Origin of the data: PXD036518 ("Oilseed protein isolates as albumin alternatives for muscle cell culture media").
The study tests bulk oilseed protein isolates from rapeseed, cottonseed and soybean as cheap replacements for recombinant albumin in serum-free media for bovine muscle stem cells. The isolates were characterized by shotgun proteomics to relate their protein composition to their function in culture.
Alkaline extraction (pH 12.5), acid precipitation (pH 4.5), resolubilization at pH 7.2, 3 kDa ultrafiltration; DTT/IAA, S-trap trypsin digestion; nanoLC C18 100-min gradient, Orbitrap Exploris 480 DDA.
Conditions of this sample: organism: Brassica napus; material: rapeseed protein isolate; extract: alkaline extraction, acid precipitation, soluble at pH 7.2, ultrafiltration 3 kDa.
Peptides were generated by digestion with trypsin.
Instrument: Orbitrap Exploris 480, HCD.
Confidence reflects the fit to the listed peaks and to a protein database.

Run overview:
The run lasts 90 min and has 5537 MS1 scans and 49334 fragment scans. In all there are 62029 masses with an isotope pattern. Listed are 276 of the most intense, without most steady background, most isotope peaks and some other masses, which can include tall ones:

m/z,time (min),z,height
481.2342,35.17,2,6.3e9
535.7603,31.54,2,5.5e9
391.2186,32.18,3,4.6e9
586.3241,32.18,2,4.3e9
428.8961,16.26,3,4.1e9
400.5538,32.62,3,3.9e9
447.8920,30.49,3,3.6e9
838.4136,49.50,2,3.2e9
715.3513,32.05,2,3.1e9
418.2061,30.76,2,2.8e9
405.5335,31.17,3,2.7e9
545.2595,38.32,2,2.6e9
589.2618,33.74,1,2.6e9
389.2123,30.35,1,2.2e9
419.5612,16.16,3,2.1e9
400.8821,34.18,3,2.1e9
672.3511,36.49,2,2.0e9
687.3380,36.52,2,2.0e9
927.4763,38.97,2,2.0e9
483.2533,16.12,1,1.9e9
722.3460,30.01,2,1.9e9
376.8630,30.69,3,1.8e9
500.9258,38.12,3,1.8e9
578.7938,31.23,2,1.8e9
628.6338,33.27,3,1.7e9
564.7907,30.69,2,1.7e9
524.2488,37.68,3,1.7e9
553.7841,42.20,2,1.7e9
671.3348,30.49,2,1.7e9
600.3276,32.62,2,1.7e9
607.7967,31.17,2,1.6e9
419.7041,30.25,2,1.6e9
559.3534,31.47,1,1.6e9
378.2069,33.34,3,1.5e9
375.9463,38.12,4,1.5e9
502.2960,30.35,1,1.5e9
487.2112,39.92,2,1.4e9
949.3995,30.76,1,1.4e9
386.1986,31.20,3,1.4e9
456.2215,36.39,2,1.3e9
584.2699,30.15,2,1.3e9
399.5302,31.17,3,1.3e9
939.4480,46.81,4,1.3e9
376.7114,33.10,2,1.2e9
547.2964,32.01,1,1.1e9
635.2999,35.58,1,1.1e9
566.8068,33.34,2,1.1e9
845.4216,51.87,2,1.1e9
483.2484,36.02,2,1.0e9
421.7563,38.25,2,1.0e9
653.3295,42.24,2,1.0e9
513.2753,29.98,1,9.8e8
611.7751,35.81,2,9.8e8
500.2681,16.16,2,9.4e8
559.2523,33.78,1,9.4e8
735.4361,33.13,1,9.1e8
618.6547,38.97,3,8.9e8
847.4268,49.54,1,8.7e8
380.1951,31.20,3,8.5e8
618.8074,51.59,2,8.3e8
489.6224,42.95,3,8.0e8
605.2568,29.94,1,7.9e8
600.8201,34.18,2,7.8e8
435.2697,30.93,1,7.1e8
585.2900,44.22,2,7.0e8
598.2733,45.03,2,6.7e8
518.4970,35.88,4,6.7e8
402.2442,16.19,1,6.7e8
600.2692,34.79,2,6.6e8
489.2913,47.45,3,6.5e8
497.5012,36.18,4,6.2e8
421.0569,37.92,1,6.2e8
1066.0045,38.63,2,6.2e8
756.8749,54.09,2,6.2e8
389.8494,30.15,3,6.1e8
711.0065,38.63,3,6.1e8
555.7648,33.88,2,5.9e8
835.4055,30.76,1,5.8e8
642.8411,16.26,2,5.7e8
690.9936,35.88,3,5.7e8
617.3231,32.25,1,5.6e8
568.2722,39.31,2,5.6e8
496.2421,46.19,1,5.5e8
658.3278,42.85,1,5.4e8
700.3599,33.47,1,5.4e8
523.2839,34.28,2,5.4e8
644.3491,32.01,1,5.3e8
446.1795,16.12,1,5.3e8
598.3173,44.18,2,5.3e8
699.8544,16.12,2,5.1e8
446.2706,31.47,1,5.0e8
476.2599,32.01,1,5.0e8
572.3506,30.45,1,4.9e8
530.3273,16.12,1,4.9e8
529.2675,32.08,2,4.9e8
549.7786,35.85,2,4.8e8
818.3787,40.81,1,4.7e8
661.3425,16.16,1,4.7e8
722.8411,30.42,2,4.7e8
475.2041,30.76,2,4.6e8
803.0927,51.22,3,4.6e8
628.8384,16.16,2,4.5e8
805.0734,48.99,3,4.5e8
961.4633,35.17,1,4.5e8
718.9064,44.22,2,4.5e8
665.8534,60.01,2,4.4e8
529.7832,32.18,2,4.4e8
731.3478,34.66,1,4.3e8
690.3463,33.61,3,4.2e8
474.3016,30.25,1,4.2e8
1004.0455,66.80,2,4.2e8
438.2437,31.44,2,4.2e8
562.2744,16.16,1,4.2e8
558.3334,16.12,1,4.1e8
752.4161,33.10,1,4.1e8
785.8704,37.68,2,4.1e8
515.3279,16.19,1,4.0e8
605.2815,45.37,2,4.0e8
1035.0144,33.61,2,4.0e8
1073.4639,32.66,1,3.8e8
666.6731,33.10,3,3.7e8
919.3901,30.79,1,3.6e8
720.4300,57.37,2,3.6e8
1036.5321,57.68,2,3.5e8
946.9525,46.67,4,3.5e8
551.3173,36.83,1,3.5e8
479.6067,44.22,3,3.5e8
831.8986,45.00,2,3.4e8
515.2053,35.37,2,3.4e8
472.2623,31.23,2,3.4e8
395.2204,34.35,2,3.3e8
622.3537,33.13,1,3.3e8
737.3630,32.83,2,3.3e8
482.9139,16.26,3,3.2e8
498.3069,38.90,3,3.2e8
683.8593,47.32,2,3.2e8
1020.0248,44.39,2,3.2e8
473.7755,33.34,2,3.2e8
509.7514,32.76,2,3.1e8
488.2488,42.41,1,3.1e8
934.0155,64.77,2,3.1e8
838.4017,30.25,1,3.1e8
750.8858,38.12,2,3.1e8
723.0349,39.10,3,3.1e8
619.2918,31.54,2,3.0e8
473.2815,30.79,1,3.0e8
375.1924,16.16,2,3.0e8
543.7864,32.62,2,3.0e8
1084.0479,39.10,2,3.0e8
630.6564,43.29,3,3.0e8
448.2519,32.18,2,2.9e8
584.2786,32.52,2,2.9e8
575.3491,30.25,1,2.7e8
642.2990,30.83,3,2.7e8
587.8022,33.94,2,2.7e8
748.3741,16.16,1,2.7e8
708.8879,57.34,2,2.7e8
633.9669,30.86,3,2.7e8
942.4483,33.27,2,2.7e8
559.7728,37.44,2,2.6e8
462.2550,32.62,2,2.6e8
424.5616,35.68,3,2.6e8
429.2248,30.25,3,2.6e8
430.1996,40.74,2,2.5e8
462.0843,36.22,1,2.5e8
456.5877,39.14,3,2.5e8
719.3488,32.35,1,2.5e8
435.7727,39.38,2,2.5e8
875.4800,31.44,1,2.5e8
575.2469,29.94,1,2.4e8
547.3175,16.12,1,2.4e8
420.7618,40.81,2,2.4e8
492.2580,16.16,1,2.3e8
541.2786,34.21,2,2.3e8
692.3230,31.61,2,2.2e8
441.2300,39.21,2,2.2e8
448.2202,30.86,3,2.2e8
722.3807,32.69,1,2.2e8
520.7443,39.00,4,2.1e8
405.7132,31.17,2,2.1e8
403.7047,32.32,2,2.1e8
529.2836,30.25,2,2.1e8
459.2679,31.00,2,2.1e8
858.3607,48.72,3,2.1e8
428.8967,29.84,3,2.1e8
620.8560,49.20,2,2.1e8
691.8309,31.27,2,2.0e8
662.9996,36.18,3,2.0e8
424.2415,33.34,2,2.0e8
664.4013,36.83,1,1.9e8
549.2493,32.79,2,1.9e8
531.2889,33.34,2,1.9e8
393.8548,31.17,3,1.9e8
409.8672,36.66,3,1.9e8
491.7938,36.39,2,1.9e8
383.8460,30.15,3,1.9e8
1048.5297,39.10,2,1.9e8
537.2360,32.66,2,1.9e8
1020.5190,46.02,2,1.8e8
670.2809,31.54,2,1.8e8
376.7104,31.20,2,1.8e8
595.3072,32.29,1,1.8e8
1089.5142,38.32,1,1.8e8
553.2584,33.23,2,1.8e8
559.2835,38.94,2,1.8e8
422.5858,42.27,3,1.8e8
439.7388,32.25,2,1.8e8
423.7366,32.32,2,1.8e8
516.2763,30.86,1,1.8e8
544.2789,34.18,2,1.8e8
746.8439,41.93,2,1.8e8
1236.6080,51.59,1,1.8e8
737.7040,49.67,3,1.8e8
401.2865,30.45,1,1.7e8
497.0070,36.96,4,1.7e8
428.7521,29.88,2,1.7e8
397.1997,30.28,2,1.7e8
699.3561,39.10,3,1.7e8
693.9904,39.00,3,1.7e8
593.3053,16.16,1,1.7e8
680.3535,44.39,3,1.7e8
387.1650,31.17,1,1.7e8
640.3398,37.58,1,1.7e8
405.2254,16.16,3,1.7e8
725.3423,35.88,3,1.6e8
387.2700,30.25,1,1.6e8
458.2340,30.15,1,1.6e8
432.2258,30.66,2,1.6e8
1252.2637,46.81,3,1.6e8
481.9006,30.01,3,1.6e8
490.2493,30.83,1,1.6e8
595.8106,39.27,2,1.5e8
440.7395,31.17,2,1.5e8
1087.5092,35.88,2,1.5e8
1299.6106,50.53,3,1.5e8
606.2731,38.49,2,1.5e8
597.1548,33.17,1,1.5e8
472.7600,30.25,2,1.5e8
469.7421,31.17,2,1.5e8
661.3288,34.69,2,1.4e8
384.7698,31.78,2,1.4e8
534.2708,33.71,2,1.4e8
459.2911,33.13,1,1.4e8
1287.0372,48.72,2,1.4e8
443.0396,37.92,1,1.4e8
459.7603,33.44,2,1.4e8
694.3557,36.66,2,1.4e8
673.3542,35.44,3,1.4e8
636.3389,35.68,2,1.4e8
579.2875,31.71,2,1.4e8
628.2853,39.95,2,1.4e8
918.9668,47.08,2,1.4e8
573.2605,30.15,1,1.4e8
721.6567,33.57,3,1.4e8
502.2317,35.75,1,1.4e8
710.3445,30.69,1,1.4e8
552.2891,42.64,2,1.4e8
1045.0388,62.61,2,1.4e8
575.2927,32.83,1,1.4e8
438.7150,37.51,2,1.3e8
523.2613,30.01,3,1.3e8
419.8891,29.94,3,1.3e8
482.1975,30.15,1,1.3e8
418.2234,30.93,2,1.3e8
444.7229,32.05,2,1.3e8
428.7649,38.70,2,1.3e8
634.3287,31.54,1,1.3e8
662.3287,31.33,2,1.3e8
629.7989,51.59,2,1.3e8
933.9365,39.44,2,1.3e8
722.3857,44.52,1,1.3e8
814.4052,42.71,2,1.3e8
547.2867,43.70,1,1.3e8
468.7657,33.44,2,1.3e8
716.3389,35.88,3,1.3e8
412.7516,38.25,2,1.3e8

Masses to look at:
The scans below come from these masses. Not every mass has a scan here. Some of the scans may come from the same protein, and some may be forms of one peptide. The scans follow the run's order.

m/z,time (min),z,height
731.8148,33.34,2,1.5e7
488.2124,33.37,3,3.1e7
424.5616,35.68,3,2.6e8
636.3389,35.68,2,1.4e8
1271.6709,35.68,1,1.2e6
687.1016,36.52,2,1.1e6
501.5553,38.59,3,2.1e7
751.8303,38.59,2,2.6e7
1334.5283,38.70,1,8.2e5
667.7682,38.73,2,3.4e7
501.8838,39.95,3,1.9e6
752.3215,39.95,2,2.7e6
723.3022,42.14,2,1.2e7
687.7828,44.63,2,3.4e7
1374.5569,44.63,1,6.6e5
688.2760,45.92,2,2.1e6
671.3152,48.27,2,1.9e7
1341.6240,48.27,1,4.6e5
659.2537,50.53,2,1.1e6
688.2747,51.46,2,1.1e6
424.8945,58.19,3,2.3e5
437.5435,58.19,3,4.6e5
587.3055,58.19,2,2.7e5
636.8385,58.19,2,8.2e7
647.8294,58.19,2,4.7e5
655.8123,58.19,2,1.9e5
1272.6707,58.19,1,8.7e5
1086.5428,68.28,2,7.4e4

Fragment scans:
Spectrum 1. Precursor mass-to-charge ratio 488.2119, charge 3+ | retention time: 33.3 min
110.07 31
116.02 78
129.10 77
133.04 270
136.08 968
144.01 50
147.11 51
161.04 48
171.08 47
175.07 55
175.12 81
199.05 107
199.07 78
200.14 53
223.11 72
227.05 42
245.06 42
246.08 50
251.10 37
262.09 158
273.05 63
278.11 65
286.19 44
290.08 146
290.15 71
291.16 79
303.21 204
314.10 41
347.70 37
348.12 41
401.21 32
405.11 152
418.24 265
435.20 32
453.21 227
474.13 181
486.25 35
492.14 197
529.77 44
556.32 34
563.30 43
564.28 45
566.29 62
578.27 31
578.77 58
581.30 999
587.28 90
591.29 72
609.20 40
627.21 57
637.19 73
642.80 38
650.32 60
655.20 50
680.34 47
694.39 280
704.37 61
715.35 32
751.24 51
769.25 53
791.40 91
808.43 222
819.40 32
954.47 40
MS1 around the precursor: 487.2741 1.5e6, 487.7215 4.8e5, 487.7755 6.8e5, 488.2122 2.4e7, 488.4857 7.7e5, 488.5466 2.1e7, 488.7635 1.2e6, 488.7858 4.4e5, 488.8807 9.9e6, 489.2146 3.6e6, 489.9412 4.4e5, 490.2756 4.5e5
First choice: C[+57.0215]EDSYNIYDRK
Certainty: near certain, 99%
Other contenders: none close
Explained peaks:
147.11 y1
303.21 y2
418.24 y3
581.30 y4
291.16 y4^2+
694.39 y5
347.70 y5^2+
808.43 y6
486.25 y7^2+
529.77 y8^2+
587.28 y9^2+
290.08 b2
405.11 b3
492.14 b4
655.20 b5
769.25 b6
129.10 y1-H2O
286.19 y2-NH3
401.21 y3-NH3
563.30 y4-H2O
564.28 y4-NH3
791.40 y6-NH3
954.47 y7-NH3
578.27 y9-H2O^2+
578.77 y9-NH3^2+
642.80 y10-H2O^2+
474.13 b4-H2O
637.19 b5-H2O
751.24 b6-H2O
133.04 a1
262.09 a2
627.21 a5
223.11 internal-SY-CO
251.10 internal-SY
278.11 internal-YN
435.20 internal-YDR
136.08 imm Y

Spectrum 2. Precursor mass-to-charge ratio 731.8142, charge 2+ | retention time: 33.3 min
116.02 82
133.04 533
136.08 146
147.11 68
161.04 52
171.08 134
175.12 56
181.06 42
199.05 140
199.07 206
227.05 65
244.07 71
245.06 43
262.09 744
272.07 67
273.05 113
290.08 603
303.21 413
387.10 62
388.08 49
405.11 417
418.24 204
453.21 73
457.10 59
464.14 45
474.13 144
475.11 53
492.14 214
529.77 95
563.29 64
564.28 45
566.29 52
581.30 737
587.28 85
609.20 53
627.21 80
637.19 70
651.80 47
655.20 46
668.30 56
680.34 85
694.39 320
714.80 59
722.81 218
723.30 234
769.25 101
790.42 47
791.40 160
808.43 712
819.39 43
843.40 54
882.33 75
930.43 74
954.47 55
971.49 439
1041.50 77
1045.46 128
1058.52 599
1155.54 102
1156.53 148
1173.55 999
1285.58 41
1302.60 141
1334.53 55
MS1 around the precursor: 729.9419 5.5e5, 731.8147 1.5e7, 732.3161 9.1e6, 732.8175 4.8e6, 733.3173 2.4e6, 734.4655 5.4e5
The same neutral mass as scan 1, at another charge and at about the same time. The peaks in common include that scan's y1, y2, y3, y4, y5, y6, y8^2+ and y9^2+.
First choice: C[+57.0215]EDSYNIYDRK
Certainty: near certain, 99%
Other contenders: none close
Explained peaks:
147.11 y1
303.21 y2
418.24 y3
581.30 y4
694.39 y5
808.43 y6
971.49 y7
1058.52 y8
529.77 y8^2+
1173.55 y9
587.28 y9^2+
1302.60 y10
651.80 y10^2+
290.08 b2
405.11 b3
492.14 b4
655.20 b5
769.25 b6
882.33 b7
563.29 y4-H2O
564.28 y4-NH3
790.42 y6-H2O
791.40 y6-NH3
954.47 y7-NH3
1041.50 y8-NH3
1155.54 y9-H2O
1156.53 y9-NH3
272.07 b2-H2O
387.10 b3-H2O
474.13 b4-H2O
637.19 b5-H2O
133.04 a1
262.09 a2
464.14 a4
627.21 a5
722.81 parent-H2O^2+
723.30 parent-NH3^2+
136.08 imm Y

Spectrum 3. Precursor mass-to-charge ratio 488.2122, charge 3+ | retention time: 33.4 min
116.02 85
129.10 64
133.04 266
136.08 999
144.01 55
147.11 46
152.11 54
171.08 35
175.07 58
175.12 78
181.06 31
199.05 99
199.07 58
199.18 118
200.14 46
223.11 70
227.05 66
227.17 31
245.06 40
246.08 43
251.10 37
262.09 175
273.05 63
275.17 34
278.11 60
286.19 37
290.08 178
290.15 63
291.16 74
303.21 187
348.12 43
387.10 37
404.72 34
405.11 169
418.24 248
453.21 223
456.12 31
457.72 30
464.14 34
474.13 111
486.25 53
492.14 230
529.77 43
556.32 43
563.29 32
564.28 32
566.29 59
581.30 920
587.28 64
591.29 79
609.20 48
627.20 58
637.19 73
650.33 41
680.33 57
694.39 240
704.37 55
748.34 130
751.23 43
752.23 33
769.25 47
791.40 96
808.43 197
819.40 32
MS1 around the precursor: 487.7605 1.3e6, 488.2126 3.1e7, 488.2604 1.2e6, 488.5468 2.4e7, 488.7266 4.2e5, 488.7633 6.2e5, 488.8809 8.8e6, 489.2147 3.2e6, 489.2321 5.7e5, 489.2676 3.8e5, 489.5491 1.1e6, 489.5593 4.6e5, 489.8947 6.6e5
Same precursor as scan 1 and at about the same time. Recurring here: that scan's y3, y4, y4^2+, y5, y6, y7^2+, y8^2+ and y9^2+.
First choice: C[+57.0215]EDSYNIYDRK
Certainty: near certain, 99%
Other contenders: none close
Explained peaks:
147.11 y1
303.21 y2
152.11 y2^2+
418.24 y3
581.30 y4
291.16 y4^2+
694.39 y5
808.43 y6
404.72 y6^2+
486.25 y7^2+
529.77 y8^2+
587.28 y9^2+
290.08 b2
405.11 b3
492.14 b4
769.25 b6
129.10 y1-H2O
286.19 y2-NH3
563.29 y4-H2O
564.28 y4-NH3
791.40 y6-NH3
387.10 b3-H2O
474.13 b4-H2O
637.19 b5-H2O
751.23 b6-H2O
133.04 a1
262.09 a2
464.14 a4
223.11 internal-SY-CO
251.10 internal-SY
278.11 internal-YN
136.08 imm Y

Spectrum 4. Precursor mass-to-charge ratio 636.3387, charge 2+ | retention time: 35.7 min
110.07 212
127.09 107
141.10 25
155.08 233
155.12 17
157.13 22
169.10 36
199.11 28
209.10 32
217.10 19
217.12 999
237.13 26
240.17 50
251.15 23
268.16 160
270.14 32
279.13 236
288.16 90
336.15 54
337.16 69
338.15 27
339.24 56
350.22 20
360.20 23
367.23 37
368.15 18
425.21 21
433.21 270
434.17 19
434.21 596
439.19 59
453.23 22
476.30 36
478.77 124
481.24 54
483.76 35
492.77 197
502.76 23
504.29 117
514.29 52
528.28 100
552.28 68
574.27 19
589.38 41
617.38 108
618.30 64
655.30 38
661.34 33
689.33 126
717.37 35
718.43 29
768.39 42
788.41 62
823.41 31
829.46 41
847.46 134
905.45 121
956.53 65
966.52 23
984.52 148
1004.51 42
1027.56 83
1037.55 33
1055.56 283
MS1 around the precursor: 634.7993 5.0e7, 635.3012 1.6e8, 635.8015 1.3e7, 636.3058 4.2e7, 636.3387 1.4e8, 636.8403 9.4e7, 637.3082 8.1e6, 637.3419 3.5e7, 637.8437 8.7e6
First choice: GPIVHITEHAPT
Certainty: near certain, 99%
Other contenders: none close
Explained peaks:
217.12 y2
288.16 y3
425.21 y4
655.30 y6
768.39 y7
905.45 y8
453.23 y8^2+
1004.51 y9
502.76 y9^2+
155.08 b2
268.16 b3
367.23 b4
504.29 b5
617.38 b6
718.43 b7
847.46 b8
984.52 b9
492.77 b9^2+
1055.56 b10
528.28 b10^2+
199.11 y2-H2O
270.14 y3-H2O
829.46 b8-H2O
966.52 b9-H2O
483.76 b9-H2O^2+
1037.55 b10-H2O
127.09 a2
240.17 a3
339.24 a4
476.30 a5
589.38 a6
956.53 a9
1027.56 a10
141.10 internal-AP-CO
169.10 internal-AP
209.10 internal-HA
237.13 internal-VH
251.15 internal-HI
338.15 internal-EHA
350.22 internal-IVH
368.15 internal-TEH
439.19 internal-TEHA
481.24 internal-HITE
110.07 imm H

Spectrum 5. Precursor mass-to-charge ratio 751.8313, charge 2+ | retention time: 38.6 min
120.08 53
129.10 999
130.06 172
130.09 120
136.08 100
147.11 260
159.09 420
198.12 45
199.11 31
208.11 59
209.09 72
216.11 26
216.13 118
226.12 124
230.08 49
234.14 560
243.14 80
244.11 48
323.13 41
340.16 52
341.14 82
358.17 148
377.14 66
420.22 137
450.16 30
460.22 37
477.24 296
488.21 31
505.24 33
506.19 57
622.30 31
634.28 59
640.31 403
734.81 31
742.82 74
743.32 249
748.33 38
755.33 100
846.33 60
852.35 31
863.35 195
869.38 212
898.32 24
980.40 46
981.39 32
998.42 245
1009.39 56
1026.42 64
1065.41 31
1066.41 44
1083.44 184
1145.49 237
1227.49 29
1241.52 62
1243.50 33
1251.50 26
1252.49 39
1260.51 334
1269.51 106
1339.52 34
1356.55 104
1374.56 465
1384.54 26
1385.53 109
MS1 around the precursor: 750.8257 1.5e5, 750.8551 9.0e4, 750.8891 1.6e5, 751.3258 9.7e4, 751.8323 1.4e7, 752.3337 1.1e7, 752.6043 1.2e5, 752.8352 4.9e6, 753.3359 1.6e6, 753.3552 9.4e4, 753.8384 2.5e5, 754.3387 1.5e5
First choice: KNDFENDYGWSK
Certainty: near certain, 99%
Other contenders: none close
Explained peaks:
147.11 y1
234.14 y2
420.22 y3
477.24 y4
640.31 y5
755.33 y6
869.38 y7
998.42 y8
1145.49 y9
1260.51 y10
1374.56 y11
243.14 b2
358.17 b3
505.24 b4
634.28 b5
748.33 b6
863.35 b7
1026.42 b8
1083.44 b9
1269.51 b10
1356.55 b11
129.10 y1-H2O
130.09 y1-NH3
216.13 y2-H2O
460.22 y4-NH3
622.30 y5-H2O
852.35 y7-NH3
980.40 y8-H2O
981.39 y8-NH3
1243.50 y10-NH3
226.12 b2-NH3
340.16 b3-H2O
341.14 b3-NH3
488.21 b4-NH3
846.33 b7-NH3
1009.39 b8-NH3
1066.41 b9-NH3
1251.50 b10-H2O
1252.49 b10-NH3
1339.52 b11-NH3
1241.52 a10
742.82 parent-H2O^2+
743.32 parent-NH3^2+
216.11 internal-GW-CO
230.08 internal-ND
244.11 internal-GW
377.14 internal-NDF
450.16 internal-NDYG
506.19 internal-NDFE
120.08 imm F
136.08 imm Y
159.09 imm W

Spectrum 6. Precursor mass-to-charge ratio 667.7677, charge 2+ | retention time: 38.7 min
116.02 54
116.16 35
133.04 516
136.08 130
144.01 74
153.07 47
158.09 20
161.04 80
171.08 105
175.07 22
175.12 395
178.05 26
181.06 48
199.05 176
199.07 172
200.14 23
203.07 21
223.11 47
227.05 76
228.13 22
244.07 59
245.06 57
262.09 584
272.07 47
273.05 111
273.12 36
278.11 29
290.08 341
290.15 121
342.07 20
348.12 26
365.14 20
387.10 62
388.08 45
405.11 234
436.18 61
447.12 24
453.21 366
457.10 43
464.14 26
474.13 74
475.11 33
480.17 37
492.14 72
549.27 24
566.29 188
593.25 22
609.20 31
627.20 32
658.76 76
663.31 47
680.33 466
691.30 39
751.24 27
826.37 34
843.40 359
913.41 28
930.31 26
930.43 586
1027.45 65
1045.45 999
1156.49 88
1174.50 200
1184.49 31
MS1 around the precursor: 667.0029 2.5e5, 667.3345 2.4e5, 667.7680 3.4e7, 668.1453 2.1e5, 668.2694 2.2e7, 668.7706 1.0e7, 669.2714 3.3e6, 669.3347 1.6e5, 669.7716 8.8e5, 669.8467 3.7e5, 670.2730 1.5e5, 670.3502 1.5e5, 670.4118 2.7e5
Relative to scan 2, the neutral mass is about 128.09 Da lighter. Shared peaks include scan 2's b2, b3 and b4. Shifted by that mass: that scan's y2 to 175.12 (y1 here), y3 to 290.15 (y2 here), y4 to 453.21 (y3 here), y5 to 566.29 (y4 here), y6 to 680.33 (y5 here).
First choice: C[+57.0215]EDSYNIYDR
Certainty: near certain, 99%
Other contenders: none close
Explained peaks:
175.12 y1
290.15 y2
453.21 y3
566.29 y4
680.33 y5
843.40 y6
930.43 y7
1045.45 y8
1174.50 y9
290.08 b2
405.11 b3
492.14 b4
158.09 y1-NH3
273.12 y2-NH3
436.18 y3-NH3
549.27 y4-NH3
663.31 y5-NH3
826.37 y6-NH3
913.41 y7-NH3
1027.45 y8-H2O
1156.49 y9-H2O
272.07 b2-H2O
387.10 b3-H2O
474.13 b4-H2O
751.24 b6-H2O
133.04 a1
262.09 a2
464.14 a4
658.76 parent-H2O^2+
175.07 internal-DS-CO
200.14 internal-NI-CO
203.07 internal-DS
228.13 internal-NI
278.11 internal-YN
365.14 internal-SYN
480.17 internal-DSYN
136.08 imm Y

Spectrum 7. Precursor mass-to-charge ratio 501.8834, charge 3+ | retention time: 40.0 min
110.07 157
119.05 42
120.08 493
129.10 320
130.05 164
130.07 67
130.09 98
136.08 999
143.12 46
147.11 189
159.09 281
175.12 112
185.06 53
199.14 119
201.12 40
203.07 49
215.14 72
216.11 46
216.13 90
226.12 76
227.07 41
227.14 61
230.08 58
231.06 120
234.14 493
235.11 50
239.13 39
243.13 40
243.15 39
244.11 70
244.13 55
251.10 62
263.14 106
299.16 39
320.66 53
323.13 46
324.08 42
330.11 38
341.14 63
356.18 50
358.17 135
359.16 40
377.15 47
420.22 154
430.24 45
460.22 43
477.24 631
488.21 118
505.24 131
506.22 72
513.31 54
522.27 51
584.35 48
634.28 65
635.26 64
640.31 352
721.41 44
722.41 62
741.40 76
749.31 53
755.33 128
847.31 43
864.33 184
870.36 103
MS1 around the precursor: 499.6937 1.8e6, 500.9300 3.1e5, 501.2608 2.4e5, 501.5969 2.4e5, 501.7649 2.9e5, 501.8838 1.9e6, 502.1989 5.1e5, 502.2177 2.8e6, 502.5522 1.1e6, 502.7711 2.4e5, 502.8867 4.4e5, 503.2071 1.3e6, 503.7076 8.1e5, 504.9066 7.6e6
Against scan 5, this peptide measures about 0.98 Da heavier. The peaks in common include scan 5's b4, b5, y1, y2, y3, y4, y5 and y6. Moved by the same mass: scan 5's b6 to 749.31, b7 to 864.33, y7 to 870.36.
First choice: KNDFEN[+0.9840]DYGWSK
Certainty: near certain, 98%
Other contenders: none close
Explained peaks:
147.11 y1
234.14 y2
420.22 y3
477.24 y4
239.13 y4^2+
640.31 y5
320.66 y5^2+
755.33 y6
870.36 y7
243.15 b2
358.17 b3
505.24 b4
634.28 b5
749.31 b6
864.33 b7
129.10 y1-H2O
130.09 y1-NH3
216.13 y2-H2O
460.22 y4-NH3
226.12 b2-NH3
341.14 b3-NH3
488.21 b4-NH3
847.31 b7-NH3
203.07 internal-N[+0.9840]D-CO
216.11 internal-GW-CO
230.08 internal-ND
231.06 internal-N[+0.9840]D
244.11 internal-GW
377.15 internal-NDF
120.08 imm F
136.08 imm Y
159.09 imm W

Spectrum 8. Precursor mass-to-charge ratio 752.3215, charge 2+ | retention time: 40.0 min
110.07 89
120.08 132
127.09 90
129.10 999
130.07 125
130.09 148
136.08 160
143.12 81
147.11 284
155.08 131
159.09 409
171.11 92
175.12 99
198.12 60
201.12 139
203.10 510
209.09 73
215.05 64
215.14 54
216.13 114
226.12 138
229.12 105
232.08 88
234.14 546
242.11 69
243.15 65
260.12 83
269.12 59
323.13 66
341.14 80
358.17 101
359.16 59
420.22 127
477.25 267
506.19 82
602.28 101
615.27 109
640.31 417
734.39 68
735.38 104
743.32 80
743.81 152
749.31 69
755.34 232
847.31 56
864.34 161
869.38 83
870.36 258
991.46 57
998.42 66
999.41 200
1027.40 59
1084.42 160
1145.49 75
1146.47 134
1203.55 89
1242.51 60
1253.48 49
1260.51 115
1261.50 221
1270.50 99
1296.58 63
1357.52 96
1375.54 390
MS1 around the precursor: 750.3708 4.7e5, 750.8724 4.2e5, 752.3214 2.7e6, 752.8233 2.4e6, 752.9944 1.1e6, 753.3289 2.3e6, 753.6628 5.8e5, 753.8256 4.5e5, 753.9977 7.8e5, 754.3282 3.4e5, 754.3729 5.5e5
The same neutral mass as scan 7, at another charge and at about the same time. Recurring here: that scan's b7, y1, y2, y3, y4, y5, y6 and y7.
First choice: KNDFEN[+0.9840]DYGWSK
Certainty: near certain, 98%
Other contenders: none close
Explained peaks:
147.11 y1
234.14 y2
420.22 y3
477.25 y4
640.31 y5
755.34 y6
870.36 y7
999.41 y8
1146.47 y9
1261.50 y10
1375.54 y11
243.15 b2
358.17 b3
749.31 b6
864.34 b7
1027.40 b8
1084.42 b9
1270.50 b10
1357.52 b11
129.10 y1-H2O
130.09 y1-NH3
216.13 y2-H2O
226.12 b2-NH3
341.14 b3-NH3
847.31 b7-NH3
1253.48 b10-NH3
1242.51 a10
743.32 parent-H2O^2+
743.81 parent-NH3^2+
506.19 internal-NDFE
120.08 imm F
136.08 imm Y
159.09 imm W

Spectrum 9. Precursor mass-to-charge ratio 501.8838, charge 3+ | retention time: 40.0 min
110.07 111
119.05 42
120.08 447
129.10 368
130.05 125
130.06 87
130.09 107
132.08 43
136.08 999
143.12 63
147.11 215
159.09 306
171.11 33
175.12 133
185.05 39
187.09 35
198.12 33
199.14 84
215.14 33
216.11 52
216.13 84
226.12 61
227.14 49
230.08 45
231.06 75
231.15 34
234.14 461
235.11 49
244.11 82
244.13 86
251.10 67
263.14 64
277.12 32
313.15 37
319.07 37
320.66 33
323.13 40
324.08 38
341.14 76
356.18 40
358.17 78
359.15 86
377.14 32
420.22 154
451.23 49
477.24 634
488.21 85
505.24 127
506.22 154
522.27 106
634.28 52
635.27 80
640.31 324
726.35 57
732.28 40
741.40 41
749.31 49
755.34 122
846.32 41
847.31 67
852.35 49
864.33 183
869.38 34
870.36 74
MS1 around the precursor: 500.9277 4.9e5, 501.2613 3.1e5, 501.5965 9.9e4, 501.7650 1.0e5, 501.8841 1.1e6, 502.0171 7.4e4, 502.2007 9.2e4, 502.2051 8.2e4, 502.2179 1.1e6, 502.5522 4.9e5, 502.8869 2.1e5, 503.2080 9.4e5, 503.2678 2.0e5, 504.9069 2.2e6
The same neutral mass as scan 8, in a different charge state and at about the same time. A modification may sit on another residue here, which would move the fragments between the two sites. The peaks in common include that scan's b6, b7, y1, y2, y3, y4, y5 and y6.
First choice: KN[+0.9840]DFENDYGWSK
Certainty: likely, 70%
Other contenders: KNDFEN[+0.9840]DYGWSK [long shot, 25%]
Explained peaks under the best match:
147.11 y1
234.14 y2
420.22 y3
477.24 y4
640.31 y5
320.66 y5^2+
755.34 y6
869.38 y7
244.13 b2
359.15 b3
506.22 b4
635.27 b5
749.31 b6
864.33 b7
129.10 y1-H2O
130.09 y1-NH3
852.35 y7-NH3
226.12 b2-H2O
341.14 b3-H2O
488.21 b4-H2O
732.28 b6-NH3
846.32 b7-H2O
847.31 b7-NH3
216.13 a2
216.11 internal-GW-CO
230.08 internal-ND
231.06 internal-N[+0.9840]D
244.11 internal-GW
277.12 internal-FE
120.08 imm F
136.08 imm Y
159.09 imm W

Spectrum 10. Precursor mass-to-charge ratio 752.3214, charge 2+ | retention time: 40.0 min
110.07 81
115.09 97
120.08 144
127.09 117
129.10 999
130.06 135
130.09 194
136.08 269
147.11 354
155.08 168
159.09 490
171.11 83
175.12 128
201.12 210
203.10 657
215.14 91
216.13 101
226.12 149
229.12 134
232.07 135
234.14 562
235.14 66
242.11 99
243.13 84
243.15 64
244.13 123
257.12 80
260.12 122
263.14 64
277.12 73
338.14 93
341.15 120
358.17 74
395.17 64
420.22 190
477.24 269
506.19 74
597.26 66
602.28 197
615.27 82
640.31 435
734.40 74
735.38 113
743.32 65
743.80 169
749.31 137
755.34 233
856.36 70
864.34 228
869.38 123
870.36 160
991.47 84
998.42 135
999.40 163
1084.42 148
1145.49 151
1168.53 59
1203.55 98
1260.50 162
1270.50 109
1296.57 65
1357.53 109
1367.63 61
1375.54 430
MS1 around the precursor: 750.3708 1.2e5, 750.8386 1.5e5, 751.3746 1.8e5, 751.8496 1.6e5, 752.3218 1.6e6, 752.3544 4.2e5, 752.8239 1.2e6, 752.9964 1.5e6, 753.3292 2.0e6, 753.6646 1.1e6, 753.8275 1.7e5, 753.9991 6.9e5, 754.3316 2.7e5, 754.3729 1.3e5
The same neutral mass as scan 7, at another charge and at about the same time. A modification may sit on another residue here, which would move the fragments between the two sites. Shared peaks include scan 7's b6, b7, y1, y2, y3, y4, y5 and y6.
First choice: KN[+0.9840]DFENDYGWSK
Certainty: likely, 75%
Other contenders: KNDFEN[+0.9840]DYGWSK [long shot, 25%]
Explained peaks under the best match:
147.11 y1
234.14 y2
420.22 y3
477.24 y4
640.31 y5
755.34 y6
869.38 y7
998.42 y8
1145.49 y9
1260.50 y10
1375.54 y11
244.13 b2
749.31 b6
864.34 b7
1084.42 b9
1270.50 b10
1357.53 b11
129.10 y1-H2O
130.09 y1-NH3
226.12 b2-H2O
341.15 b3-H2O
216.13 a2
743.32 parent-H2O^2+
743.80 parent-NH3^2+
277.12 internal-FE
506.19 internal-DFEN
120.08 imm F
136.08 imm Y
159.09 imm W

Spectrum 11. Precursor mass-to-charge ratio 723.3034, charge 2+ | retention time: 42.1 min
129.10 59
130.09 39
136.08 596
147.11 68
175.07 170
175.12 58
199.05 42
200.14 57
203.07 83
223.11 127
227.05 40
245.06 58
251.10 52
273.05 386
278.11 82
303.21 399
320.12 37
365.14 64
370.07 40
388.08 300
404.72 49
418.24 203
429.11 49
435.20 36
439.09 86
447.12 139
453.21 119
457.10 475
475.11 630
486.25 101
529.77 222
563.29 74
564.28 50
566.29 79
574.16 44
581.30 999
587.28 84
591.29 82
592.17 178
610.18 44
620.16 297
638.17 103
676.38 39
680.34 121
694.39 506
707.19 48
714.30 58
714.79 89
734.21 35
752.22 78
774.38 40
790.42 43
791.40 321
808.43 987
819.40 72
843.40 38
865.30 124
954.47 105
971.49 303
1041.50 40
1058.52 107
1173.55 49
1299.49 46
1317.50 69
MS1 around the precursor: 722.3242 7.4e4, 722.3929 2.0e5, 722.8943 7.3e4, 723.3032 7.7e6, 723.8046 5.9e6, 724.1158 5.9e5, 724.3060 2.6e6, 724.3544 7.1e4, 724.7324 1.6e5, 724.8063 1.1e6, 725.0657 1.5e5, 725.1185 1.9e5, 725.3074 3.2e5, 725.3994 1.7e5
Compared with scan 2, the neutral mass is about 17.02 Da lighter. The peaks in common include scan 2's y4, y5, y6, y7, y8, y8^2+, y9 and y9^2+. Shifted by that mass: that scan's b2 to 273.05, b3 to 388.08, b4 to 475.11, b5 to 638.17, b6 to 752.22.
First choice: C[+39.9949]EDSYNIYDRK
Certainty: likely, 75%
Other contenders: none close
Explained peaks:
147.11 y1
303.21 y2
418.24 y3
581.30 y4
694.39 y5
808.43 y6
404.72 y6^2+
971.49 y7
486.25 y7^2+
1058.52 y8
529.77 y8^2+
1173.55 y9
587.28 y9^2+
273.05 b2
388.08 b3
475.11 b4
638.17 b5
752.22 b6
865.30 b7
1299.49 b10
129.10 y1-H2O
130.09 y1-NH3
563.29 y4-H2O
564.28 y4-NH3
676.38 y5-H2O
790.42 y6-H2O
791.40 y6-NH3
954.47 y7-NH3
1041.50 y8-NH3
370.07 b3-H2O
457.10 b4-H2O
620.16 b5-H2O
734.21 b6-H2O
245.06 a2
447.12 a4
610.18 a5
714.30 parent-H2O^2+
714.79 parent-NH3^2+
175.07 internal-DS-CO
203.07 internal-DS
223.11 internal-SY-CO
251.10 internal-SY
278.11 internal-YN
365.14 internal-SYN
435.20 internal-YDR
136.08 imm Y

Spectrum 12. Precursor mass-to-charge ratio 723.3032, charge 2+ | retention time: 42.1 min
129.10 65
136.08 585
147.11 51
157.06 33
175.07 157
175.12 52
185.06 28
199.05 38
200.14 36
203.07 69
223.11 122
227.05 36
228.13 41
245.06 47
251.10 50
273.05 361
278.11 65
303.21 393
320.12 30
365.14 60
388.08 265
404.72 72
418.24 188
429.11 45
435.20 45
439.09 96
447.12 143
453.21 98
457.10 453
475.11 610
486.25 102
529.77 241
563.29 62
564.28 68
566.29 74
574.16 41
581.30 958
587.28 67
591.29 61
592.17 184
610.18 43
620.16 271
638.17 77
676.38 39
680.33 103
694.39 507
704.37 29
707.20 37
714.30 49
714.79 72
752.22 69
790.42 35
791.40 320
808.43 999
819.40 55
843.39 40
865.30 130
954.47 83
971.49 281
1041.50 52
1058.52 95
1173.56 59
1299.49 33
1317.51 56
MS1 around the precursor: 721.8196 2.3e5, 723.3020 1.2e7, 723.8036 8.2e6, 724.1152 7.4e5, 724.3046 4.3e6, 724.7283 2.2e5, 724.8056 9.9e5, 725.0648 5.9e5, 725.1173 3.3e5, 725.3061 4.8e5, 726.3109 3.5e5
Relative to scan 2, the neutral mass is about 17.02 Da lighter. Shared peaks include that scan's y4, y5, y6, y7, y8, y8^2+, y9 and y9^2+. Shifted by that mass: that scan's b2 to 273.05, b3 to 388.08, b4 to 475.11, b5 to 638.17, b6 to 752.22.
First choice: C[+39.9949]EDSYNIYDRK
Certainty: likely, 75%
Other contenders: none close
Explained peaks:
147.11 y1
303.21 y2
418.24 y3
581.30 y4
694.39 y5
808.43 y6
404.72 y6^2+
971.49 y7
486.25 y7^2+
1058.52 y8
529.77 y8^2+
1173.56 y9
587.28 y9^2+
273.05 b2
388.08 b3
475.11 b4
638.17 b5
752.22 b6
865.30 b7
1299.49 b10
129.10 y1-H2O
563.29 y4-H2O
564.28 y4-NH3
676.38 y5-H2O
790.42 y6-H2O
791.40 y6-NH3
954.47 y7-NH3
1041.50 y8-NH3
457.10 b4-H2O
620.16 b5-H2O
245.06 a2
447.12 a4
610.18 a5
714.30 parent-H2O^2+
714.79 parent-NH3^2+
175.07 internal-DS-CO
185.06 internal-DS-H2O
200.14 internal-NI-CO
203.07 internal-DS
223.11 internal-SY-CO
228.13 internal-NI
251.10 internal-SY
278.11 internal-YN
365.14 internal-SYN
435.20 internal-YDR
136.08 imm Y

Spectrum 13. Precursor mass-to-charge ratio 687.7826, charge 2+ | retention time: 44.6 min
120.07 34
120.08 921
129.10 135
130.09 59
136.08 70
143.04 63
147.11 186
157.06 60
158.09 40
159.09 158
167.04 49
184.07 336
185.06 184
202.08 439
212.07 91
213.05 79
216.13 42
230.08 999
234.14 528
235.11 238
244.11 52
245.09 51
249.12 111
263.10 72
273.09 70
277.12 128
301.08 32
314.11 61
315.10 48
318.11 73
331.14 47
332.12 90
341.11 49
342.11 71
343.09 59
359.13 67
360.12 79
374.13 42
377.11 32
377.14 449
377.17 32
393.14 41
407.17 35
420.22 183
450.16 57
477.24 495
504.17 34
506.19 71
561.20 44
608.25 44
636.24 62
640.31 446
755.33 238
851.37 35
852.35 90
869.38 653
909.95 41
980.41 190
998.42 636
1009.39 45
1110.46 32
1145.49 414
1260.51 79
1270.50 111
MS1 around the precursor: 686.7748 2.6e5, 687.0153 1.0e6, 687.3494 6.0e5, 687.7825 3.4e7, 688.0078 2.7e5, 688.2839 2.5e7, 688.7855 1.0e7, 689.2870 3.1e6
Compared with scan 5, this peptide measures about 128.10 Da lighter. Recurring here: that scan's y3, y4, y5, y6, y7, y8, y9 and y10. Moved by the same mass: scan 5's b3 to 230.08 (b2 here), b4 to 377.14 (b3 here), b5 to 506.19 (b4 here).
First choice: NDFENDYGWSK
Certainty: near certain, 99%
Other contenders: none close
Explained peaks:
147.11 y1
234.14 y2
420.22 y3
477.24 y4
640.31 y5
755.33 y6
869.38 y7
998.42 y8
1145.49 y9
1260.51 y10
230.08 b2
377.14 b3
506.19 b4
129.10 y1-H2O
130.09 y1-NH3
216.13 y2-H2O
851.37 y7-H2O
852.35 y7-NH3
980.41 y8-H2O
212.07 b2-H2O
213.05 b2-NH3
359.13 b3-H2O
360.12 b3-NH3
202.08 a2
235.11 internal-DF-CO
244.11 internal-GW
249.12 internal-FE-CO
263.10 internal-DF
277.12 internal-FE
331.14 internal-GWS
393.14 internal-NDY
407.17 internal-YGW
450.16 internal-NDYG
120.08 imm F
136.08 imm Y
159.09 imm W

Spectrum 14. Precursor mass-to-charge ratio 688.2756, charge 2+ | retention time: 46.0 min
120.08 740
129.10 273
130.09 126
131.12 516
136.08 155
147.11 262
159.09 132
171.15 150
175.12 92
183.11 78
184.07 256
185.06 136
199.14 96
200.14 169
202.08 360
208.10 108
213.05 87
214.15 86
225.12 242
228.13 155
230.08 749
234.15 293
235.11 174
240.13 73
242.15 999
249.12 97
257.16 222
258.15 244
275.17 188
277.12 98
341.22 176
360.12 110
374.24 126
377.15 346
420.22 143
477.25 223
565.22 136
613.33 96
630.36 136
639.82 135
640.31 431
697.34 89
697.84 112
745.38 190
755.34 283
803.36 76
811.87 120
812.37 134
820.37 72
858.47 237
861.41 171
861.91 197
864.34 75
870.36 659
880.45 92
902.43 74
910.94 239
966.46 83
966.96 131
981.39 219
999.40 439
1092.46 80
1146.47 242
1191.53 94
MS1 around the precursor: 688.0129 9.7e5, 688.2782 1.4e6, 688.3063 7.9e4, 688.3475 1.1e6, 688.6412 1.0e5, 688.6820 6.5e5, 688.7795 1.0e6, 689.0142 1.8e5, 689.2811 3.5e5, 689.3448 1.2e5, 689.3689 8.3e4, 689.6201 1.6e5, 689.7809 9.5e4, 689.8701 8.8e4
Relative to scan 13, this peptide measures about 0.99 Da heavier. The peaks in common include scan 13's b2, b3, y1, y2, y3, y4, y5 and y6. Shifted by that mass: scan 13's y7 to 870.36, y8 to 999.40, y9 to 1146.47.
First choice: NDFEN[+0.9840]DYGWSK
Certainty: near certain, 99%
Other contenders: none close
Explained peaks:
147.11 y1
234.15 y2
420.22 y3
477.25 y4
640.31 y5
755.34 y6
870.36 y7
999.40 y8
1146.47 y9
230.08 b2
377.15 b3
129.10 y1-H2O
130.09 y1-NH3
981.39 y8-H2O
565.22 y9-NH3^2+
213.05 b2-NH3
360.12 b3-NH3
202.08 a2
249.12 internal-FE-CO
277.12 internal-FE
120.08 imm F
136.08 imm Y
159.09 imm W

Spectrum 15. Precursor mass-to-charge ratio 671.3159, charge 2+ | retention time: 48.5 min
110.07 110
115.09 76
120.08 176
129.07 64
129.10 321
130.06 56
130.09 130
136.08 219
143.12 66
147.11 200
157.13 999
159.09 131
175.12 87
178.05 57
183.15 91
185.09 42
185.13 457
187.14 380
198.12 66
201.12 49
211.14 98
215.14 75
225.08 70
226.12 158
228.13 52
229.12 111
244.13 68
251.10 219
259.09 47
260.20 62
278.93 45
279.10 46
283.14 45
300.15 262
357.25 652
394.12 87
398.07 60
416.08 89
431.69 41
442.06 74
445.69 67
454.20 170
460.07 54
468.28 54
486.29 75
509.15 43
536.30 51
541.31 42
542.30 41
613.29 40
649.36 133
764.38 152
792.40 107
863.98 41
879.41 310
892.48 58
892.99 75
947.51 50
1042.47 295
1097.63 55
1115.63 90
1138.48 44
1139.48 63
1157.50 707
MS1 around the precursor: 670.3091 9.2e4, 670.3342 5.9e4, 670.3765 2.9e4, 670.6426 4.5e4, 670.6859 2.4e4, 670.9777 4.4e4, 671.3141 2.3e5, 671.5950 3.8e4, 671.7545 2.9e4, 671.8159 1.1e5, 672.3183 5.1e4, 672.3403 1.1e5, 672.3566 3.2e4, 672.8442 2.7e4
First choice: ALDYDDYEPLK
Certainty: near certain, 99%
Other contenders: none close
Explained peaks:
147.11 y1
260.20 y2
357.25 y3
486.29 y4
649.36 y5
764.38 y6
879.41 y7
1042.47 y8
1157.50 y9
185.13 b2
300.15 b3
129.10 y1-H2O
130.09 y1-NH3
468.28 y4-H2O
431.69 y7-NH3^2+
1139.48 y9-H2O
157.13 a2
183.15 internal-PL-CO
201.12 internal-LD-CO
211.14 internal-PL
229.12 internal-LD
251.10 internal-DY-CO
279.10 internal-DY
394.12 internal-DYD
509.15 internal-DYDD
136.08 imm Y

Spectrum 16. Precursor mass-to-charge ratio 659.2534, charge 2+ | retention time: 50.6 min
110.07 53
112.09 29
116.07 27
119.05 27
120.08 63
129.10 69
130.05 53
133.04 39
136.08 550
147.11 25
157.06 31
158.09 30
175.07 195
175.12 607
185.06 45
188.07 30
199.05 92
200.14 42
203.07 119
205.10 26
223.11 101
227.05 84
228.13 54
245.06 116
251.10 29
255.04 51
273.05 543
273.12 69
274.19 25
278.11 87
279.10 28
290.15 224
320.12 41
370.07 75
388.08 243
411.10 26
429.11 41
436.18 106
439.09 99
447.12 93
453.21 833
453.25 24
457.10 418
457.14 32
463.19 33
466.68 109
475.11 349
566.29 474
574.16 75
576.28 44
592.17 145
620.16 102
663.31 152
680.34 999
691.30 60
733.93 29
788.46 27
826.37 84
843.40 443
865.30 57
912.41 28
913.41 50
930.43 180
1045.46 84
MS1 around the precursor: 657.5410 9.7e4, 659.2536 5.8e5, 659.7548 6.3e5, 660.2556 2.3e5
Compared with scan 6, this peptide measures about 17.03 Da lighter. Recurring here: scan 6's y1, y2, y3, y4, y5, y6, y7 and y8. Moved by the same mass: that scan's b2 to 273.05, b3 to 388.08, b4 to 475.11.
First choice: C[+39.9949]EDSYNIYDR
Certainty: likely, 75%
Other contenders: none close
Explained peaks:
175.12 y1
290.15 y2
453.21 y3
566.29 y4
680.34 y5
843.40 y6
930.43 y7
1045.46 y8
273.05 b2
388.08 b3
475.11 b4
865.30 b7
158.09 y1-NH3
273.12 y2-NH3
436.18 y3-NH3
663.31 y5-NH3
826.37 y6-NH3
912.41 y7-H2O
913.41 y7-NH3
255.04 b2-H2O
370.07 b3-H2O
457.10 b4-H2O
620.16 b5-H2O
245.06 a2
447.12 a4
175.07 internal-DS-CO
185.06 internal-DS-H2O
200.14 internal-NI-CO
203.07 internal-DS
223.11 internal-SY-CO
228.13 internal-NI
251.10 internal-SY
278.11 internal-YN
279.10 internal-YD
112.09 imm R-NH3
136.08 imm Y

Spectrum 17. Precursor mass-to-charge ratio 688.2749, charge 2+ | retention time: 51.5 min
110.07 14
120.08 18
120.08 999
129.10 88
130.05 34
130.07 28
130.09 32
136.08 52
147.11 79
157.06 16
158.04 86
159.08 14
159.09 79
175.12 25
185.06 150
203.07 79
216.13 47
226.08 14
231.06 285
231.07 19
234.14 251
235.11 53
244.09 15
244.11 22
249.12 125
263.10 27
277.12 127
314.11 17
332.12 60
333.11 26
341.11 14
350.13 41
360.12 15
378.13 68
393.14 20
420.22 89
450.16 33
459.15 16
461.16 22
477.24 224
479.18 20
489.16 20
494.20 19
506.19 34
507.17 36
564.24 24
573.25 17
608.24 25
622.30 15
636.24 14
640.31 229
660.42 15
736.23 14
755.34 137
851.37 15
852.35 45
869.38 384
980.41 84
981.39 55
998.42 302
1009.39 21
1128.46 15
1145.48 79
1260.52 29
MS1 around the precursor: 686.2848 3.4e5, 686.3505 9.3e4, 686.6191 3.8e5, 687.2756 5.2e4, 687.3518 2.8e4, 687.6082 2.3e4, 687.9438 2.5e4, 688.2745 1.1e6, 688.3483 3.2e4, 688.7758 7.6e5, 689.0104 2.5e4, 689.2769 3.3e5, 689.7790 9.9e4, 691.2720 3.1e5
Same precursor as scan 14, but 6 min later. A modification may sit on another residue here, which would move the fragments between the two sites. Shared peaks include that scan's y1, y2, y3, y4, y5 and y6.
First choice: N[+0.9840]DFENDYGWSK
Certainty: near certain, 99%
Other contenders: none close
Explained peaks:
147.11 y1
234.14 y2
420.22 y3
477.24 y4
640.31 y5
755.34 y6
869.38 y7
998.42 y8
1145.48 y9
573.25 y9^2+
1260.52 y10
231.06 b2
378.13 b3
507.17 b4
129.10 y1-H2O
130.09 y1-NH3
216.13 y2-H2O
622.30 y5-H2O
851.37 y7-H2O
852.35 y7-NH3
980.41 y8-H2O
981.39 y8-NH3
1128.46 y9-NH3
564.24 y9-H2O^2+
360.12 b3-H2O
489.16 b4-H2O
203.07 a2
350.13 a3
479.18 a4
226.08 internal-EN-H2O
235.11 internal-DF-CO
244.09 internal-EN
244.11 internal-GW
249.12 internal-FE-CO
263.10 internal-DF
277.12 internal-FE
393.14 internal-NDY
450.16 internal-NDYG
494.20 internal-YGWS
506.19 internal-DFEN
120.08 imm F
136.08 imm Y
159.09 imm W

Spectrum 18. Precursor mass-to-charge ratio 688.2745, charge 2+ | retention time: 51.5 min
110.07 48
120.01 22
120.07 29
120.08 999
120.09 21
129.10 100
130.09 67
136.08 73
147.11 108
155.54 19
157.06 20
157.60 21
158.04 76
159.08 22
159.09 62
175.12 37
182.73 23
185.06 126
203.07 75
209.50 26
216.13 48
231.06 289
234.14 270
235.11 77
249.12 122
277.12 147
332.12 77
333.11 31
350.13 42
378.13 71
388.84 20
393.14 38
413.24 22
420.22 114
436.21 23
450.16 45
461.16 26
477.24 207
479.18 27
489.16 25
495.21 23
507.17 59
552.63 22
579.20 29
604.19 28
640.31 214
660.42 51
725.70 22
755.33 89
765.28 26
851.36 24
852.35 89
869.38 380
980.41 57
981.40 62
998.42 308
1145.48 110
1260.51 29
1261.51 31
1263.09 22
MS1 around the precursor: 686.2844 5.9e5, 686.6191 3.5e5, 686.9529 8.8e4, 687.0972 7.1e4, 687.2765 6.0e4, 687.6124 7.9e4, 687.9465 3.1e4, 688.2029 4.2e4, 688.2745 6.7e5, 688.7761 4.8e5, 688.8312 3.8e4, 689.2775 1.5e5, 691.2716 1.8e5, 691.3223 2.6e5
Same precursor as scan 17 and at about the same time. Recurring here: that scan's y3, y4, y5, y6, y7, y8, y9 and y10.
First choice: N[+0.9840]DFENDYGWSK
Certainty: near certain, 99%
Other contenders: none close
Explained peaks:
147.11 y1
234.14 y2
420.22 y3
477.24 y4
640.31 y5
755.33 y6
869.38 y7
998.42 y8
1145.48 y9
1260.51 y10
231.06 b2
378.13 b3
507.17 b4
129.10 y1-H2O
130.09 y1-NH3
216.13 y2-H2O
852.35 y7-NH3
980.41 y8-H2O
981.40 y8-NH3
489.16 b4-H2O
604.19 b5-NH3
203.07 a2
350.13 a3
479.18 a4
249.12 internal-FE-CO
277.12 internal-FE
393.14 internal-NDY
450.16 internal-NDYG
120.08 imm F
136.08 imm Y
159.09 imm W
1261.51 y10 isotope

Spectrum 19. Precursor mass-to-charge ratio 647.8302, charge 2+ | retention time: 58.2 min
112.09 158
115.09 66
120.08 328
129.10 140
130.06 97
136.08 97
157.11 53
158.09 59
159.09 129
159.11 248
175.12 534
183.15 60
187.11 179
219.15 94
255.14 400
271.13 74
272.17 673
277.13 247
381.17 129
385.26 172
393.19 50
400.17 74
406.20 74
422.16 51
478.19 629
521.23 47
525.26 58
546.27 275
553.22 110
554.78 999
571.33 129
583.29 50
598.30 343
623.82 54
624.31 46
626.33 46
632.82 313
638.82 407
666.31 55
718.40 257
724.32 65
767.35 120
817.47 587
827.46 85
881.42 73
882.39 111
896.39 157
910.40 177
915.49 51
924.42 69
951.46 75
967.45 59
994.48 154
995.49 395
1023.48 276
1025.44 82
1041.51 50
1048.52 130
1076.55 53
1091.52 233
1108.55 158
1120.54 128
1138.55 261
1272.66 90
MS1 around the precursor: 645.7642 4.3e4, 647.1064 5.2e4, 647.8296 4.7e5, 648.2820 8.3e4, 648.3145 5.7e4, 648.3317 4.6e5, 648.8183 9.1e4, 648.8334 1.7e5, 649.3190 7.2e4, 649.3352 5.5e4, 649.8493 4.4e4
First choice: VSPGDVFWIPR with a sodium ion in place of a proton (+21.982 Da); the site is not settled
Certainty: very likely, 90%
Other contenders: none close
Explained peaks:
175.12 y1
272.17 y2
385.26 y3
571.33 y4
718.40 y5
817.47 y6
1108.55 y9
554.78 y9^2+
598.30 y10^2+
187.11 b2
478.19 b5
724.32 b7
910.40 b8
1023.48 b9
1120.54 b10
157.11 y1-H2O
158.09 y1-NH3
255.14 y2-NH3
994.48 y8-NH3
1091.52 y9-NH3
546.27 y9-NH3^2+
159.11 a2
995.49 a9
638.82 parent-H2O^2+
112.09 imm R-NH3
120.08 imm F
159.09 imm W

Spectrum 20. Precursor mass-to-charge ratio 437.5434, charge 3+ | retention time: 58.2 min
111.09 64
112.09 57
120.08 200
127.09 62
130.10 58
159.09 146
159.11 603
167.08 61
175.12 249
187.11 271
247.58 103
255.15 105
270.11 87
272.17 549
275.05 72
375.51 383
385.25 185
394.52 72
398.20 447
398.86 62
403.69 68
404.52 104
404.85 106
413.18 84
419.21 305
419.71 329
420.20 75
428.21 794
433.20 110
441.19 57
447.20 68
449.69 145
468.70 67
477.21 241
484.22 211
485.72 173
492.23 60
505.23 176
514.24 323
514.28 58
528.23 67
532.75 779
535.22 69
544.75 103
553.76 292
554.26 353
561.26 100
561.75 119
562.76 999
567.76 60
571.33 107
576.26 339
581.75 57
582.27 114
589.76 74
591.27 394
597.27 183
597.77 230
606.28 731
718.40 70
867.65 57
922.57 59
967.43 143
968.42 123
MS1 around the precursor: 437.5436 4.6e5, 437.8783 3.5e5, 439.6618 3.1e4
Against scan 19, this peptide measures about 15.96 Da heavier. Shared peaks include that scan's b2, y1, y2, y3, y4 and y5. Shifted by that mass, divided by the ion's charge: that scan's y9^2+ to 562.76, y10^2+ to 606.28.
First choice: VSPGDVFWIPR with a calcium ion in place of two protons (+37.947 Da); the site is not settled
Certainty: very likely, 90%
Other contenders: none close
Explained peaks:
175.12 y1
272.17 y2
385.25 y3
571.33 y4
718.40 y5
485.72 y7^2+
514.24 y8^2+
562.76 y9^2+
375.51 y9^3+
606.28 y10^2+
404.52 y10^3+
187.11 b2
255.15 y2-NH3
477.21 y7-NH3^2+
505.23 y8-H2O^2+
553.76 y9-H2O^2+
597.27 y10-H2O^2+
159.11 a2
112.09 imm R-NH3
120.08 imm F
159.09 imm W
404.85 y10^3+ isotope
554.26 y9-H2O^2+ isotope
597.77 y10-H2O^2+ isotope

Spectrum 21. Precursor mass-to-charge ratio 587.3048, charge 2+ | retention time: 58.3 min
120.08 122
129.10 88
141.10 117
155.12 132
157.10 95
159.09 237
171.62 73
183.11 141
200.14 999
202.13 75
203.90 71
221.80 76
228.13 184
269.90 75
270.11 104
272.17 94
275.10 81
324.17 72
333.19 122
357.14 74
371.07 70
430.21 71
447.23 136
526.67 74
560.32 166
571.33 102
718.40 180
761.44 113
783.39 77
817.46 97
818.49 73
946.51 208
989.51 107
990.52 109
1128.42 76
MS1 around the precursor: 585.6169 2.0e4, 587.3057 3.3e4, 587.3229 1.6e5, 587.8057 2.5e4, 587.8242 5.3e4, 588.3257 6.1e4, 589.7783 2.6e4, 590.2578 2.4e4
Compared with scan 19, this peptide measures about 121.05 Da lighter. The two peak together, so the shorter may have broken off the longer in the ion source. The peaks in common include that scan's y2, y4, y5 and y6. Shifted by that mass: that scan's b5 to 357.14 (b4 here).
First choice: SPGDVFWIPR
Certainty: near certain, 99%
Other contenders: none close
Explained peaks:
272.17 y2
571.33 y4
718.40 y5
817.46 y6
989.51 y8
357.14 b4
157.10 a2
270.11 internal-PGD
447.23 internal-FWI
120.08 imm F
159.09 imm W
990.52 y8 isotope

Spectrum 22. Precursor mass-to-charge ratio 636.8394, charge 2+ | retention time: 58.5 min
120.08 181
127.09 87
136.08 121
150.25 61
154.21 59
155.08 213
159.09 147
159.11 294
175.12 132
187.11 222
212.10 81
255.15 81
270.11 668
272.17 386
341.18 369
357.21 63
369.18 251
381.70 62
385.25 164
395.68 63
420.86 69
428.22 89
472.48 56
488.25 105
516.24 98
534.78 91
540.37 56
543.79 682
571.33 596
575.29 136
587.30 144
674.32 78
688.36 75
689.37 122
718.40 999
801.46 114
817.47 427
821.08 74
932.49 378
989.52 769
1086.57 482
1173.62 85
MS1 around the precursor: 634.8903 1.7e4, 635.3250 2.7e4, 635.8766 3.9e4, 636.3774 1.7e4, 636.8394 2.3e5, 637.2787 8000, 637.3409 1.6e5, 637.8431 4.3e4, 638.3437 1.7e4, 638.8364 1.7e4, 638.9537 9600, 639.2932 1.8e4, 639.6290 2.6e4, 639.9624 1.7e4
Compared with scan 19, this peptide measures about 21.98 Da lighter. Recurring here: scan 19's b2, y1, y2, y3, y4, y5 and y6. Moved by the same mass, divided by the ion's charge: scan 19's y9 to 1086.57, y9^2+ to 543.79, y10^2+ to 587.30.
First choice: VSPGDVFWIPR
Certainty: near certain, 99%
Other contenders: none close
Explained peaks:
175.12 y1
272.17 y2
385.25 y3
571.33 y4
718.40 y5
817.47 y6
932.49 y7
989.52 y8
1086.57 y9
543.79 y9^2+
587.30 y10^2+
187.11 b2
341.18 b4
255.15 y2-NH3
534.78 y9-H2O^2+
159.11 a2
127.09 internal-PG-CO
155.08 internal-PG
270.11 internal-PGD
369.18 internal-PGDV
516.24 internal-PGDVF
120.08 imm F
159.09 imm W

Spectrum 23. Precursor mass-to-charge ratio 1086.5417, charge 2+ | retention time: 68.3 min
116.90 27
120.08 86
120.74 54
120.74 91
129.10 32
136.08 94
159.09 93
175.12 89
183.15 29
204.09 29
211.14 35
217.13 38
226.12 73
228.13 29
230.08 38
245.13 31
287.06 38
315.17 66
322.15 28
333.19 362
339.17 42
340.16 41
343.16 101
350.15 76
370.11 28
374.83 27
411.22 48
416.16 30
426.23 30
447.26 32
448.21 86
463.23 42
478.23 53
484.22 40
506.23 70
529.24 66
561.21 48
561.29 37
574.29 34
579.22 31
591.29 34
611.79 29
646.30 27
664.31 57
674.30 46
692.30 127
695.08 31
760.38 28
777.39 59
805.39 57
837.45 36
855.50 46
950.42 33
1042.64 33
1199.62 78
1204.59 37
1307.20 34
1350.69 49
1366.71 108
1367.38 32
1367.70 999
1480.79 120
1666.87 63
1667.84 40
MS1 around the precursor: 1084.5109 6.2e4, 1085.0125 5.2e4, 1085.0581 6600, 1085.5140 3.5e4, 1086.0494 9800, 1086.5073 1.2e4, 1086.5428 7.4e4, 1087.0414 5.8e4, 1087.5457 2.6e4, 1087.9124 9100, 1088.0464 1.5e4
First choice: GGDIYWIPAGSAFYLLN[+0.9840]TGR
Certainty: near certain, 99%
Other contenders: none close
Explained peaks:
175.12 y1
333.19 y3
448.21 y4
561.29 y5
837.45 y7
1199.62 y11
1367.70 y13
1480.79 y14
1666.87 y15
230.08 b3
343.16 b4
506.23 b5
692.30 b6
805.39 b7
1350.69 y13-NH3
674.30 b6-H2O
315.17 a4
478.23 a5
664.31 a6
777.39 a7
183.15 internal-IP-CO
211.14 internal-IP
226.12 internal-PAG
322.15 internal-YW-CO
350.15 internal-YW
463.23 internal-IYW
120.08 imm F
136.08 imm Y
159.09 imm W

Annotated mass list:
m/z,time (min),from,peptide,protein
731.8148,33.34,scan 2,C[+57.0215]EDSYNIYDRK,BnaC04g15710D protein (A0A078FTS7)
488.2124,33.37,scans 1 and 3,C[+57.0215]EDSYNIYDRK,BnaC04g15710D protein (A0A078FTS7)
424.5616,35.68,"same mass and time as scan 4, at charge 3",GPIVHITEHAPT,BnaC04g15710D protein (A0A078FTS7)
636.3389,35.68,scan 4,GPIVHITEHAPT,BnaC04g15710D protein (A0A078FTS7)
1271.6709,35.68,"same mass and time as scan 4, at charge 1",GPIVHITEHAPT,BnaC04g15710D protein (A0A078FTS7)
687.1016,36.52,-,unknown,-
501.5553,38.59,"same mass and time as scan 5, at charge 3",KNDFENDYGWSK,BnaC04g15710D protein (A0A078FTS7)
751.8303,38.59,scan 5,KNDFENDYGWSK,BnaC04g15710D protein (A0A078FTS7)
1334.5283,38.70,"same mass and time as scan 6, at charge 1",C[+57.0215]EDSYNIYDR,BnaC04g15710D protein (A0A078FTS7)
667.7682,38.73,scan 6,C[+57.0215]EDSYNIYDR,BnaC04g15710D protein (A0A078FTS7)
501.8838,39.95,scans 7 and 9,KNDFEN[+0.9840]DYGWSK,BnaC04g15710D protein (A0A078FTS7)
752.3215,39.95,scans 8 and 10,KNDFEN[+0.9840]DYGWSK,BnaC04g15710D protein (A0A078FTS7)
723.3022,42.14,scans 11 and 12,C[+39.9949]EDSYNIYDRK (uncertain),"BnaC04g15710D protein (A0A078FTS7), if the peptide is right"
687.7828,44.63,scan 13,NDFENDYGWSK,BnaC04g15710D protein (A0A078FTS7)
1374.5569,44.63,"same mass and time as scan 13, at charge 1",NDFENDYGWSK,BnaC04g15710D protein (A0A078FTS7)
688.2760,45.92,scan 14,NDFEN[+0.9840]DYGWSK,BnaC04g15710D protein (A0A078FTS7)
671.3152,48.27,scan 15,ALDYDDYEPLK,BnaC04g15710D protein (A0A078FTS7)
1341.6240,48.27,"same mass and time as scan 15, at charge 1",ALDYDDYEPLK,BnaC04g15710D protein (A0A078FTS7)
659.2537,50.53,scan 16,C[+39.9949]EDSYNIYDR (uncertain),"BnaC04g15710D protein (A0A078FTS7), if the peptide is right"
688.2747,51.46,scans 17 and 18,N[+0.9840]DFENDYGWSK,BnaC04g15710D protein (A0A078FTS7)
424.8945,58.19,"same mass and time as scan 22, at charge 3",VSPGDVFWIPR,BnaC04g15710D protein (A0A078FTS7)
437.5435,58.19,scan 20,"VSPGDVFWIPR, carrying a calcium ion in place of two protons (+37.947 Da) at an undetermined site",BnaC04g15710D protein (A0A078FTS7)
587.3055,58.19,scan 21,SPGDVFWIPR,BnaC04g15710D protein (A0A078FTS7)
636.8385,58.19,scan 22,VSPGDVFWIPR,BnaC04g15710D protein (A0A078FTS7)
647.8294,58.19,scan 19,VSPGDVFWIPR with a sodium ion in place of a proton (+21.982 Da); the site is not settled,BnaC04g15710D protein (A0A078FTS7)
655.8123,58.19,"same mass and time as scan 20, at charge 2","VSPGDVFWIPR plus a calcium ion in place of two protons (+37.947 Da), site not determined",BnaC04g15710D protein (A0A078FTS7)
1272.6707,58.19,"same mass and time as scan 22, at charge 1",VSPGDVFWIPR,BnaC04g15710D protein (A0A078FTS7)
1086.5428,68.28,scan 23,GGDIYWIPAGSAFYLLN[+0.9840]TGR,BnaC04g15710D protein (A0A078FTS7)

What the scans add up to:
- Scans 1, 2, 3, 4, 5, 6, 7, 8, 9, 10, 13, 14, 15, 17, 18, 19, 20, 21, 22 and 23: 9 peptides of BnaC04g15710D protein (BnaC04g15710D, A0A078FTS7). These scans cover residues 129-148, 211-222, 284-316 and 369-379 of its 472 residues. Scans 11, 12 and 16 may belong here too.